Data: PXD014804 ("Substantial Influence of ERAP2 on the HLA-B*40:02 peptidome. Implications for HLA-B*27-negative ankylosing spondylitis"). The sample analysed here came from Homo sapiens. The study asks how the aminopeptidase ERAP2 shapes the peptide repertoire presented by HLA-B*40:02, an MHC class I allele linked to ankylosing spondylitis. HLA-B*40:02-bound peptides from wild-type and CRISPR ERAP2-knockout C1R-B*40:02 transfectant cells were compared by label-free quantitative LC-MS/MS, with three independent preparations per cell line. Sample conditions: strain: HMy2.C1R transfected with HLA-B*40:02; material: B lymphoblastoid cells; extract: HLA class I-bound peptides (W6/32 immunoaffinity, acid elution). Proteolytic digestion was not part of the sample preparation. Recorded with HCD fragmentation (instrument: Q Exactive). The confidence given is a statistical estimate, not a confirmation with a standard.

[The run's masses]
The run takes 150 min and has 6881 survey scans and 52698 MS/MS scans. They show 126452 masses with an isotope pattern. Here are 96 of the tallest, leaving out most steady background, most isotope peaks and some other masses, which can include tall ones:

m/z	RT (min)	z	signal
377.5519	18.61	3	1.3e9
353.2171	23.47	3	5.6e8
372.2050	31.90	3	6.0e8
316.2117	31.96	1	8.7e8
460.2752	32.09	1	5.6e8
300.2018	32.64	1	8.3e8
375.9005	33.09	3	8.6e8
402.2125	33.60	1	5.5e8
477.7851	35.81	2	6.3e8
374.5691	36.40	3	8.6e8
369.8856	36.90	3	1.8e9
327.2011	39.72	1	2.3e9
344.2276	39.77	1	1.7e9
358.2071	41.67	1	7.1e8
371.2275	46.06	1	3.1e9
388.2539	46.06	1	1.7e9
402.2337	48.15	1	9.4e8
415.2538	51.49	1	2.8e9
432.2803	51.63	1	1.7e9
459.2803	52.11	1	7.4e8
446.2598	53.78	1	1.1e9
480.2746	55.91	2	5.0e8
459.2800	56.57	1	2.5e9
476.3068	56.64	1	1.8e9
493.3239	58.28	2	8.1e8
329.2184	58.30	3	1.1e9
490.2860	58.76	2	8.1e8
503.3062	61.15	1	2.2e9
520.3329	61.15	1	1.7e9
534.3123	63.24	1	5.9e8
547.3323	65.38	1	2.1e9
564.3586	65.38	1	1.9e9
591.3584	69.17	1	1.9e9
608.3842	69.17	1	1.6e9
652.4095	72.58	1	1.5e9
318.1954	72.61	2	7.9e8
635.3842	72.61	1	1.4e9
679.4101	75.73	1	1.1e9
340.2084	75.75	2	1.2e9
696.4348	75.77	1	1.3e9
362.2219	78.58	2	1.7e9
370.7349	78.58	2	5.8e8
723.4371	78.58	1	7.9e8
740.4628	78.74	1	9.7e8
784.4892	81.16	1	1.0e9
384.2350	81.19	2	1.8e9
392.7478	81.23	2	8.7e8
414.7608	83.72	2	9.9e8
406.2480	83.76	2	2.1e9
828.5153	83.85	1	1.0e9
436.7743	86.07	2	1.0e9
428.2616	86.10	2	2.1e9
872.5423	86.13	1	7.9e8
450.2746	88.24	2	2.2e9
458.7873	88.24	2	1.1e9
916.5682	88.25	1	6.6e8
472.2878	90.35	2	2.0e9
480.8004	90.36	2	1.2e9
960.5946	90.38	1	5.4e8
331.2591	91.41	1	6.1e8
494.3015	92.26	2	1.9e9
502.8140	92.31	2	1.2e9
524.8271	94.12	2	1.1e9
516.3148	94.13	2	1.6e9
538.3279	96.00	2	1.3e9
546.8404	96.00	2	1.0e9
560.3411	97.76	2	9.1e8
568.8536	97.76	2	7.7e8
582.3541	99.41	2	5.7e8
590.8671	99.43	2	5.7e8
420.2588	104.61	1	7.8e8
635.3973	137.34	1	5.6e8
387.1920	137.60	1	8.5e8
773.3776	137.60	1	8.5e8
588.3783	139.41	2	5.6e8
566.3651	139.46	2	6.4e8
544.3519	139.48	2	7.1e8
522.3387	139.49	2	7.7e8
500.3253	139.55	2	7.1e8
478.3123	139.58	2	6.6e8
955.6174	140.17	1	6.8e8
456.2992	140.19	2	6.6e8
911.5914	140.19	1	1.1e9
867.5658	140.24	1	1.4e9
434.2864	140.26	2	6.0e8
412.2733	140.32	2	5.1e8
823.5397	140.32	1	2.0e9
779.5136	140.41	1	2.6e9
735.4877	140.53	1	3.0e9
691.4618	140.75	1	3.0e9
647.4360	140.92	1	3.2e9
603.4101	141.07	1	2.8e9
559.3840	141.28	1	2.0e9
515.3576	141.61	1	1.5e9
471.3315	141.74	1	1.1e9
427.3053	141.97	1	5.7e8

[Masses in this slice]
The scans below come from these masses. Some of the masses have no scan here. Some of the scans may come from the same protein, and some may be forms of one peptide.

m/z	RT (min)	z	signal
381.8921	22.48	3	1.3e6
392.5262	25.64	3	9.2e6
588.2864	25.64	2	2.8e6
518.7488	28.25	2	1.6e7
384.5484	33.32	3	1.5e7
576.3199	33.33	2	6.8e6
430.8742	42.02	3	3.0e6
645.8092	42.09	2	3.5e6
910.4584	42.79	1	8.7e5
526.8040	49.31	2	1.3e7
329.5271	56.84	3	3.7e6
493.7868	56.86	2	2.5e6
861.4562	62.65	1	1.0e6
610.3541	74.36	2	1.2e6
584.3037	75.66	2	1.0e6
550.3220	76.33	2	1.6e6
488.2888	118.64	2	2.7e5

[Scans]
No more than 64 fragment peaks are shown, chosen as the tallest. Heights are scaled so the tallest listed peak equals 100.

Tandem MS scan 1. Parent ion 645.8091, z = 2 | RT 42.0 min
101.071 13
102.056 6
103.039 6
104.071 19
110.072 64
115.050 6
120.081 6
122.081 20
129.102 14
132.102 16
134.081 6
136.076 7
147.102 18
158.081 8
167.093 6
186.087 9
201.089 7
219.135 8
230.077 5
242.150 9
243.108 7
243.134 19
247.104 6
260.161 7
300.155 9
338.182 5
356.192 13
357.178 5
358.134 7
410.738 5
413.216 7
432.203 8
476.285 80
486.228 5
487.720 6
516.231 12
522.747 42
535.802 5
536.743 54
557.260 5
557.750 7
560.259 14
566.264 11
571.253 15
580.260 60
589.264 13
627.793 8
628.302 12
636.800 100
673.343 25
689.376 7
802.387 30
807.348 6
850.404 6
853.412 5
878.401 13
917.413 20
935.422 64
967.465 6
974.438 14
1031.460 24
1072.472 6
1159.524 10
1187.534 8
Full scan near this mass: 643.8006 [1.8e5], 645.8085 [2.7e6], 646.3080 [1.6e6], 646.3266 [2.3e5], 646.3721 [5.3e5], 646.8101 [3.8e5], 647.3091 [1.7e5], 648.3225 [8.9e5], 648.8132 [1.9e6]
Ions assigned:
* 132.102 = y1 +L
* 219.135 = y2 +S
* 356.192 = y3 +H
* 413.216 = y4 +G
* 486.228 = b4
* 807.348 = b7 +FSS
* 878.401 = b8 +A
* 935.422 = b9 +G
* 1072.472 = b10 +H
* 536.743 = b10²⁺
* 1159.524 = b11 +S
* 580.260 = b11²⁺
* 338.182 = y3-H2O
* 917.413 = b9-H2O
* 571.253 = b11-H2O²⁺
* 850.404 = a8
* 636.800 = p-H2O²⁺
* 201.089 = int(EA)
* 102.056 = imm E
* 110.072 = imm H
* 120.081 = imm F
Likeliest peptide: REAEFSSAGHSL [98%]
Protein: Centrosomal protein of 85 kDa (CEP85, Q6P2H3)
Probably mixed in: RQM[Oxidation]QLEDGGQL (2+), giving y2 260.161, b3 432.203, b4 560.259, b5 673.343, b6 802.387, b8 974.438, b9 1031.460

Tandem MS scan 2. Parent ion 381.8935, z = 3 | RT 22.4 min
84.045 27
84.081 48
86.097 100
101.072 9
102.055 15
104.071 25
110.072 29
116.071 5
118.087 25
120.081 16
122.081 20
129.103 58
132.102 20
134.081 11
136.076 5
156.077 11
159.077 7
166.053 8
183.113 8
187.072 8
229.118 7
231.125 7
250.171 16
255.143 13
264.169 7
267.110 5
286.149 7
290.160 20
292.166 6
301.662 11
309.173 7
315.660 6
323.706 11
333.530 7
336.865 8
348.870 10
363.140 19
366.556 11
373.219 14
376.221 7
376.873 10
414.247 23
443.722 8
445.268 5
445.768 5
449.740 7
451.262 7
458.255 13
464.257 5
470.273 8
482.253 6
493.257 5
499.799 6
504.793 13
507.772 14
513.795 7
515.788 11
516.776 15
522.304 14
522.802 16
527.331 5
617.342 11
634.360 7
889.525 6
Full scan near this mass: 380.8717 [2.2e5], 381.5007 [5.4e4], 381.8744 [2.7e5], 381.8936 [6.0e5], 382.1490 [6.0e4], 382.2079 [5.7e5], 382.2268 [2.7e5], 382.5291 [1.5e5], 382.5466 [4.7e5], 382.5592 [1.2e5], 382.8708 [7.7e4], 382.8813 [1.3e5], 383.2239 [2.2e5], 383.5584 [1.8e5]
Ions assigned:
* 118.087 = y1 +V
* 255.143 = y2 +H
* 470.273 = y4 +SK
* 617.342 = y5 +F
* 309.173 = y5²⁺
* 286.149 = b2 +RE
* 414.247 = b3 +K
* 527.331 = b4 +I
* 264.169 = b4²⁺
* 889.525 = b7 +FSK
* 445.268 = b7²⁺
* 513.795 = b8²⁺ +H
* 504.793 = b8-H2O²⁺
* 376.221 = p-NH3³⁺
* 84.045 = imm E-H2O
* 84.081 = imm K-NH3
* 86.097 = imm L/I
* 102.055 = imm E
* 110.072 = imm H
* 120.081 = imm F
* 445.768 = b7²⁺ isotope
Likeliest peptide: REKIFSKHV [99%]
Protein: Pre-mRNA-splicing factor 18 (PRPF18, Q99633)

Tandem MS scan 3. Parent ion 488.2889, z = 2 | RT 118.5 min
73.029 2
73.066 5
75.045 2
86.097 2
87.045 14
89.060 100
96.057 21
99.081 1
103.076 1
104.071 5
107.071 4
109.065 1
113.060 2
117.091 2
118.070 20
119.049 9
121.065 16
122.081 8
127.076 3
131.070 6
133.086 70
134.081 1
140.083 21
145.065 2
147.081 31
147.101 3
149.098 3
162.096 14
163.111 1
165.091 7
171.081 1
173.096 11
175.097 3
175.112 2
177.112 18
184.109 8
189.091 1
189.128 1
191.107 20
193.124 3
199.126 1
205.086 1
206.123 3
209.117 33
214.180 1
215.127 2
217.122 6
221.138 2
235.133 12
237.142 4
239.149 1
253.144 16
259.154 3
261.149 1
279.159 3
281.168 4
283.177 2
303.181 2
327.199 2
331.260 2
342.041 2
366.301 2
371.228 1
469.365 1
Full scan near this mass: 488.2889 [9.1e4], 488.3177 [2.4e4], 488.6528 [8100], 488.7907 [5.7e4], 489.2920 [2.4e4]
Ions assigned: none made
Likeliest peptide: no reliable match

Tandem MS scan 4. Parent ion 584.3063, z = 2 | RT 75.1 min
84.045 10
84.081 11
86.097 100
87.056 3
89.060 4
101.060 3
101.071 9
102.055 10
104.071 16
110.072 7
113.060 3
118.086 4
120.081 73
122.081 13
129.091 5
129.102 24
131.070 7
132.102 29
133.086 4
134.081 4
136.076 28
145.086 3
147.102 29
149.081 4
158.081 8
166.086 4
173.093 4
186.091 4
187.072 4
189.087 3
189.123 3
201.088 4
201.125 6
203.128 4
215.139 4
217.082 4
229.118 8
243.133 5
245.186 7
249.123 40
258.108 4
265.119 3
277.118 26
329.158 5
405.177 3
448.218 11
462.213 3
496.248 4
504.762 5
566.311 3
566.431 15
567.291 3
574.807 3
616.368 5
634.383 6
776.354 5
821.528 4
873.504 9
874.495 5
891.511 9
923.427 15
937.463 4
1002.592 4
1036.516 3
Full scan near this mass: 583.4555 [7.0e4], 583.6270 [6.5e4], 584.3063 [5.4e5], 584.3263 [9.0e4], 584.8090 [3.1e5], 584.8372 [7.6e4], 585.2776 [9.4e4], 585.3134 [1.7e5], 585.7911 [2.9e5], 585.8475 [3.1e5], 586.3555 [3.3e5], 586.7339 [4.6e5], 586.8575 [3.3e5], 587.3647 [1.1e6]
Ions assigned:
* 132.102 = y1 +I
* 245.186 = y2 +L
* 634.383 = y5 +KNF
* 891.511 = y7 +QE
* 277.118 = b2 +FE
* 405.177 = b3 +Q
* 776.354 = b6 +EKN
* 923.427 = b7 +F
* 462.213 = b7²⁺
* 1036.516 = b8 +L
* 249.123 = a2
* 258.108 = int(EQ)
* 84.045 = imm E-H2O
* 84.081 = imm K-NH3
* 86.097 = imm L/I
* 87.056 = imm N
* 101.071 = imm Q
* 102.055 = imm E
* 120.081 = imm F
Likeliest peptide: FEQEKNFLI [99%]
Protein: Sorting nexin-5 (SNX5, Q9Y5X3)

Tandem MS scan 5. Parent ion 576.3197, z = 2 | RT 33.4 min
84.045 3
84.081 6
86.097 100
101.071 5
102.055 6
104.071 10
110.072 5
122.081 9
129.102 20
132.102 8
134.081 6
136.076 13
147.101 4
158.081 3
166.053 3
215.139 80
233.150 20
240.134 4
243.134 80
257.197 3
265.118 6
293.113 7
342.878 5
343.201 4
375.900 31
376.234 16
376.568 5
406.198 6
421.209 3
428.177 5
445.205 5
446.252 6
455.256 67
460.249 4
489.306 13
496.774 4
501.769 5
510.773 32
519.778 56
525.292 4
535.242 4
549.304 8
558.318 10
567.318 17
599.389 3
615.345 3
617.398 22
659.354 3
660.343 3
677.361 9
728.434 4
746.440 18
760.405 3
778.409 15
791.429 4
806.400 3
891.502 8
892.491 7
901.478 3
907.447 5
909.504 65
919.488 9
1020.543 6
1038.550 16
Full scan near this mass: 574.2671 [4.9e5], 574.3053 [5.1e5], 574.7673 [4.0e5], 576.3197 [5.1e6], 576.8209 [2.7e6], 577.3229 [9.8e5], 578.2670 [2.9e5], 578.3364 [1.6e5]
Ions assigned:
* 132.102 = y1 +L
* 233.150 = y2 +T
* 489.306 = y4 +KQ
* 617.398 = y5 +K
* 746.440 = y6 +E
* 909.504 = y7 +Y
* 455.256 = y7²⁺
* 1038.550 = y8 +E
* 519.778 = y8²⁺
* 243.134 = b2 +IE
* 406.198 = b3 +Y
* 535.242 = b4 +E
* 791.429 = b6 +KK
* 919.488 = b7 +Q
* 460.249 = b7²⁺
* 1020.543 = b8 +T
* 510.773 = b8²⁺
* 343.201 = y3-H2O
* 599.389 = y5-H2O
* 728.434 = y6-H2O
* 891.502 = y7-H2O
* 446.252 = y7-H2O²⁺
* 901.478 = b7-H2O
* 501.769 = b8-H2O²⁺
* 215.139 = a2
* 567.318 = p-H2O²⁺
* 257.197 = int(KK)
* 265.118 = int(EY-CO)
* 293.113 = int(EY)
* 421.209 = int(YEK)
* 549.304 = int(YEKK)
* 84.045 = imm E-H2O
* 84.081 = imm K-NH3
* 86.097 = imm L/I
* 101.071 = imm Q
* 102.055 = imm E
* 136.076 = imm Y
Likeliest peptide: IEYEKKQTL [99%]
Protein: BTB/POZ domain-containing protein 1 (BTBD1, Q9H0C5)

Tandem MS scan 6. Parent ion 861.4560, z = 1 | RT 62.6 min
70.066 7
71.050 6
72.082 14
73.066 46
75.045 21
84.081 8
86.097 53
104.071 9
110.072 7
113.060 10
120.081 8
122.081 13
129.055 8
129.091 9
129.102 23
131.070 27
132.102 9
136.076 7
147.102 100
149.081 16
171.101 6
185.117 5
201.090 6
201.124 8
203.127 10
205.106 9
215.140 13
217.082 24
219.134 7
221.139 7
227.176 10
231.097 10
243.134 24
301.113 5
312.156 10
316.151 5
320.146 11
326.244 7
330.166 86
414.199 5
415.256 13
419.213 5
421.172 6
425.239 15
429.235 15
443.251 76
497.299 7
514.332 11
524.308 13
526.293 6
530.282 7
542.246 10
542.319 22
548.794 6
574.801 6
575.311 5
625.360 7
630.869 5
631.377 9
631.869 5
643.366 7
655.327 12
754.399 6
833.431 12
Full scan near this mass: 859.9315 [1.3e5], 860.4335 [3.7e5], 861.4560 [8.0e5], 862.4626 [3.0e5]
Ions assigned:
* 320.146 = y3 +TEA
* 419.213 = y4 +V
* 217.082 = b2 +SE
* 330.166 = b3 +L
* 443.251 = b4 +L
* 542.319 = b5 +V
* 643.366 = b6 +T
* 425.239 = b4-H2O
* 524.308 = b5-H2O
* 625.360 = b6-H2O
* 754.399 = b7-H2O
* 415.256 = a4
* 326.244 = int(LLV)
* 72.082 = imm V
* 86.097 = imm L/I
Likeliest peptide: SELLVTEA [85%]; or other [15%]

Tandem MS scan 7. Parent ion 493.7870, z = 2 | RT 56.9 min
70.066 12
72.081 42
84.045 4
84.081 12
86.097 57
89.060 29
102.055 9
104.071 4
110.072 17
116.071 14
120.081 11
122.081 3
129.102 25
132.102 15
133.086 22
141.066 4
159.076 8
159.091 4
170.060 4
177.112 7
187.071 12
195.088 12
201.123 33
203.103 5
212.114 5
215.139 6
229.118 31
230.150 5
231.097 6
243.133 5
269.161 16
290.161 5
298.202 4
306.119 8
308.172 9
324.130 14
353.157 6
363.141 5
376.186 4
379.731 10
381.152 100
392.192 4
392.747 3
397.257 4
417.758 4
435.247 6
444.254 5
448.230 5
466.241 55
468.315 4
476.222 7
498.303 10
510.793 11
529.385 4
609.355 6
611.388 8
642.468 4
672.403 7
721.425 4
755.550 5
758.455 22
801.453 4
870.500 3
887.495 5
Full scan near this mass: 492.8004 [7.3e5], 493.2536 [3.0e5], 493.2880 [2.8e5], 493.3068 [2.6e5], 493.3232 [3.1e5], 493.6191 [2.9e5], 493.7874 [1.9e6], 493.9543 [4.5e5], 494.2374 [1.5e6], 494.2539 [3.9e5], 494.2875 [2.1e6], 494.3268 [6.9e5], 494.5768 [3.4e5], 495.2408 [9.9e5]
Ions assigned:
* 132.102 = y1 +L
* 269.161 = y2 +H
* 397.257 = y3 +K
* 498.303 = y4 +T
* 611.388 = y5 +L
* 758.455 = y6 +F
* 379.731 = y6²⁺
* 887.495 = y7 +E
* 444.254 = y7²⁺
* 229.118 = b2 +VE
* 376.186 = b3 +F
* 435.247 = y7-H2O²⁺
* 201.123 = a2
* 72.081 = imm V
* 84.045 = imm E-H2O
* 84.081 = imm K-NH3
* 86.097 = imm L/I
* 102.055 = imm E
* 110.072 = imm H
* 120.081 = imm F
Likeliest peptide: VEFLTKHL [99%]
Protein: BTB/POZ domain-containing protein 1 (BTBD1, Q9H0C5)

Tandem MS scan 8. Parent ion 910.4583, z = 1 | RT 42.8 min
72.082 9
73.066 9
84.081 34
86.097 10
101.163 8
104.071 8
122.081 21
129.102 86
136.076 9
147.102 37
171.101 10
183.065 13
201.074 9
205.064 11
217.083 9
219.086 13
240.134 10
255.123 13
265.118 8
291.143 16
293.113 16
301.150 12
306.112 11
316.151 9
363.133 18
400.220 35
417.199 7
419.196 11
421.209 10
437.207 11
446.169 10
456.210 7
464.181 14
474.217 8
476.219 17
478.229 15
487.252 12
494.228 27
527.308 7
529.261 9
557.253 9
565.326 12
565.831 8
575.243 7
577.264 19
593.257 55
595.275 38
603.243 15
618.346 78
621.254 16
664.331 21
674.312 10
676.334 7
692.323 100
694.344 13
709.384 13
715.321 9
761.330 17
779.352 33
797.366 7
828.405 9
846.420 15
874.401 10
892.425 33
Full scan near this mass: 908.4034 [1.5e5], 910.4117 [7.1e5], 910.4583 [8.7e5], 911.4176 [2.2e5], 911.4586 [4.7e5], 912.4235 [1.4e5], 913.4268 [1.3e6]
Ions assigned:
* 618.346 = y6
* 293.113 = b2 +YE
* 421.209 = b3 +K
* 478.229 = b4 +G
* 593.257 = b5 +D
* 692.323 = b6 +V
* 779.352 = b7 +S
* 575.243 = b5-H2O
* 674.312 = b6-H2O
* 265.118 = a2
* 664.331 = a6
* 301.150 = int(KGD)
* 400.220 = int(KGDV)
* 72.082 = imm V
* 84.081 = imm K-NH3
* 86.097 = imm L/I
* 136.076 = imm Y
Likeliest peptide: YEKGDVSL [90%]
Protein: F-box only protein 46 (FBXO46, Q6PJ61)
Probably mixed in: SEVTGM[Oxidation]GTL (1+), giving b2 217.083, b3 316.151, b4 417.199, y4 437.207, b5 474.217, y5 494.228, y6 595.275, b6 621.254, y7 694.344

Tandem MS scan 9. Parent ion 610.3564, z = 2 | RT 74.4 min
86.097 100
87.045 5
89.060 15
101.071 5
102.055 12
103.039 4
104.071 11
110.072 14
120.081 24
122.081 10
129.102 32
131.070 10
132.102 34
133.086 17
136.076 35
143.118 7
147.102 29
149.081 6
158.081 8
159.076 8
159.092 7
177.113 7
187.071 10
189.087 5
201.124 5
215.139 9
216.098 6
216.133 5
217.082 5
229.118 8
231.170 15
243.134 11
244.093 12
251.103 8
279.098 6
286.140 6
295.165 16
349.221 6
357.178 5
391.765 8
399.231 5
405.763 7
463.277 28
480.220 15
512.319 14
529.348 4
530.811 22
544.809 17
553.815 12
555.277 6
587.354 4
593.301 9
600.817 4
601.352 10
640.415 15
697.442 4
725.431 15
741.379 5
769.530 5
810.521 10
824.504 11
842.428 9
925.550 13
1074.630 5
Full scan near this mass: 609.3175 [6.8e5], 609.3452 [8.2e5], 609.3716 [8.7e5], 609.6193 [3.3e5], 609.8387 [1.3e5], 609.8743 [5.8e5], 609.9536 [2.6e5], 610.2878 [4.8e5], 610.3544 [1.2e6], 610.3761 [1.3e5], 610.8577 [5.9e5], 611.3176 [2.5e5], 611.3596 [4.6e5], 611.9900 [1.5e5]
Ions assigned:
* 132.102 = y1 +L
* 295.165 = y2 +Y
* 399.231 = b3 +REI
* 512.319 = b4 +L
* 640.415 = b5 +K
* 697.442 = b6 +G
* 349.221 = b6²⁺
* 810.521 = b7 +L
* 405.763 = b7²⁺
* 925.550 = b8 +D
* 463.277 = b8²⁺
* 544.809 = b9²⁺ +Y
* 601.352 = p-H2O²⁺
* 286.140 = int(GLD)
* 86.097 = imm L/I
* 102.055 = imm E
* 136.076 = imm Y
Likeliest peptide: REILKGLDYL [99%]
Protein: Serine/threonine-protein kinase 24 (STK24, Q9Y6E0) (or a close relative)

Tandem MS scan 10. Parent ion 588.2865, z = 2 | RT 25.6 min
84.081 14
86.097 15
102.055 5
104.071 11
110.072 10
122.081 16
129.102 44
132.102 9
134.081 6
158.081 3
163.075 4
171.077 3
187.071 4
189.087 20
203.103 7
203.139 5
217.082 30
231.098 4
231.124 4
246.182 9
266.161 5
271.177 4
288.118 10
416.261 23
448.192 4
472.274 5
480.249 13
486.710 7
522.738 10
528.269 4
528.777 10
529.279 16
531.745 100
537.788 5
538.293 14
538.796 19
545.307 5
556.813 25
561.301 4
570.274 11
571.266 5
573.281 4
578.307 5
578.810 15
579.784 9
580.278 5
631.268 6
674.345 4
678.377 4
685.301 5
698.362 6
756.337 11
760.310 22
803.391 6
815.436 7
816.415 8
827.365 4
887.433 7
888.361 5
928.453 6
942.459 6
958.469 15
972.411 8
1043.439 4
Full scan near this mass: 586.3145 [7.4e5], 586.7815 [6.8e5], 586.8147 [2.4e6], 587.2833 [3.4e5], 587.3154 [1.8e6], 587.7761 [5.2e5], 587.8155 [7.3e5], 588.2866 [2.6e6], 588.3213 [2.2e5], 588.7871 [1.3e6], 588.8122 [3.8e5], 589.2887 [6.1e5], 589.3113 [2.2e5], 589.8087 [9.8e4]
Ions assigned:
* 132.102 = y1 +L
* 416.261 = y3 +QR
* 545.307 = y4 +E
* 674.345 = y5 +E
* 803.391 = y6 +E
* 480.249 = y7²⁺ +R
* 217.082 = b2 +SE
* 631.268 = b5 +REE
* 760.310 = b6 +E
* 888.361 = b7 +Q
* 522.738 = b8²⁺ +R
* 271.177 = y2-NH3
* 942.459 = y7-NH3
* 189.087 = a2
* 86.097 = imm L/I
* 102.055 = imm E
Likeliest peptide: SEREEEQRL [99%]
Protein: Epidermal growth factor receptor substrate 15 (EPS15, P42566)

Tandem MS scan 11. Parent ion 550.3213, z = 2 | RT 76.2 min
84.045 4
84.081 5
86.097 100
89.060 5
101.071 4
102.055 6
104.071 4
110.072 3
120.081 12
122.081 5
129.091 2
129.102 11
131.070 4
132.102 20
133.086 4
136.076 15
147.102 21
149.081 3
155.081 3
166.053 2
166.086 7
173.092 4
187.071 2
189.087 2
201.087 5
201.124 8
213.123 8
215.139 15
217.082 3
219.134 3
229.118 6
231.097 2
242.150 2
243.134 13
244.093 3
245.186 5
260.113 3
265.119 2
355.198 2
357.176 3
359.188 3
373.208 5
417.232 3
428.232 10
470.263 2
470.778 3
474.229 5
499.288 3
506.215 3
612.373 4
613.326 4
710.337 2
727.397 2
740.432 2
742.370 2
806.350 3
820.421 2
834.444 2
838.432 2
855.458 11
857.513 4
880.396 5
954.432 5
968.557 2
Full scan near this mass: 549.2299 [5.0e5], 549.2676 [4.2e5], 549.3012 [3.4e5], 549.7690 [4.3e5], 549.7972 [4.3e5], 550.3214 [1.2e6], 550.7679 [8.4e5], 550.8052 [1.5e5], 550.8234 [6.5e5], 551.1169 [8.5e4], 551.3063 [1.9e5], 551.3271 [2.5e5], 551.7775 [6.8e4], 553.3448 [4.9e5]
Ions assigned:
* 132.102 = y1 +L
* 245.186 = y2 +L
* 857.513 = y7
* 243.134 = b2 +LE
* 499.288 = b4 +KQ
* 612.373 = b5 +I
* 740.432 = b6 +Q
* 855.458 = b7 +D
* 428.232 = b7²⁺
* 470.263 = y4-H2O
* 838.432 = b7-NH3
* 215.139 = a2
* 201.124 = int(DL-CO)
* 229.118 = int(DL)
* 242.150 = int(QI)
* 244.093 = int(QD)
* 357.176 = int(IQD)
* 84.045 = imm E-H2O
* 84.081 = imm K-NH3
* 86.097 = imm L/I
* 101.071 = imm Q
* 102.055 = imm E
Likeliest peptide: LEKQIQDLL [99%]
Protein: Transforming growth factor-beta receptor-associated protein 1 (TGFBRAP1, Q8WUH2)

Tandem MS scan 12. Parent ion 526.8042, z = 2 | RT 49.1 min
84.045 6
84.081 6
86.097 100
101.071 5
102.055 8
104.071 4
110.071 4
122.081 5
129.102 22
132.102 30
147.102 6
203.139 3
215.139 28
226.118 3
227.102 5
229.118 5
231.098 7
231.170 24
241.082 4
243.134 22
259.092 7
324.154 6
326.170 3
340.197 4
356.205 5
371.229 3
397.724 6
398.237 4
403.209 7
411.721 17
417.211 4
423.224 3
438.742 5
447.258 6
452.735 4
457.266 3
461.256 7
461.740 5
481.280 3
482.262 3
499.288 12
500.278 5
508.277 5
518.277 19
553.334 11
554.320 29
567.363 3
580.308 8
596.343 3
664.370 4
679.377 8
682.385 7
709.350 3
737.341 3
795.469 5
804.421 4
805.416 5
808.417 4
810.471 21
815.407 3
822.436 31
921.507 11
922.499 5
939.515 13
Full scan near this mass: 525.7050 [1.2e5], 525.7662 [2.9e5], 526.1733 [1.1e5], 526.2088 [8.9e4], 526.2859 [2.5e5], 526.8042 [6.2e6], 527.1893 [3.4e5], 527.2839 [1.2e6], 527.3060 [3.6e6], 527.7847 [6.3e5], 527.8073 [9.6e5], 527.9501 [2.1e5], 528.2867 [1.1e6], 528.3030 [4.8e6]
Ions assigned:
* 132.102 = y1 +I
* 231.170 = y2 +V
* 810.471 = y7
* 939.515 = y8 +E
* 243.134 = b2 +LE
* 709.350 = b6
* 822.436 = b7 +I
* 411.721 = b7²⁺
* 921.507 = b8 +V
* 461.256 = b8²⁺
* 326.170 = b3-H2O
* 804.421 = b7-H2O
* 215.139 = a2
* 229.118 = int(DI)
* 231.098 = int(ET)
* 84.045 = imm E-H2O
* 86.097 = imm L/I
* 102.055 = imm E
* 110.071 = imm H
Likeliest peptide: LETHDIIVI [80%]; or KELPEPNLL [10%]
The fragments do not clearly separate these candidates.

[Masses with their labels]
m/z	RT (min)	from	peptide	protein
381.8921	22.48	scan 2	REKIFSKHV	PRPF18
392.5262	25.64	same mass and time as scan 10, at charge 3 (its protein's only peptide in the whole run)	SEREEEQRL	EPS15 (rests on one peptide)
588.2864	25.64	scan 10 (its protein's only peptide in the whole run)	SEREEEQRL	EPS15 (rests on one peptide)
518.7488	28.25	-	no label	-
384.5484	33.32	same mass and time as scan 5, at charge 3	IEYEKKQTL	BTBD1
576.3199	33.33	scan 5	IEYEKKQTL	BTBD1
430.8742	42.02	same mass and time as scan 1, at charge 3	REAEFSSAGHSL	CEP85
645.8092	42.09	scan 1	REAEFSSAGHSL	CEP85
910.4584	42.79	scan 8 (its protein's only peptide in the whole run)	YEKGDVSL	FBXO46 (rests on one peptide)
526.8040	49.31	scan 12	LETHDIIVI (uncertain)	-
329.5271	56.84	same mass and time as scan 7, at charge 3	VEFLTKHL	BTBD1
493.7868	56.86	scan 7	VEFLTKHL	BTBD1
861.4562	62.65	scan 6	SELLVTEA	-
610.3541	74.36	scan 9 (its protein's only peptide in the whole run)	REILKGLDYL	STK24 (or a close relative) (rests on one peptide)
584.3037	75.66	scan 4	FEQEKNFLI	SNX5
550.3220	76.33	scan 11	LEKQIQDLL	TGFBRAP1
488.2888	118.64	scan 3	no label	-

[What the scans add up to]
- Scans 5 and 7: 2 peptides of BTB/POZ domain-containing protein 1 (BTBD1, Q9H0C5). These scans cover residues 168-175 and 383-391 of its 482 residues.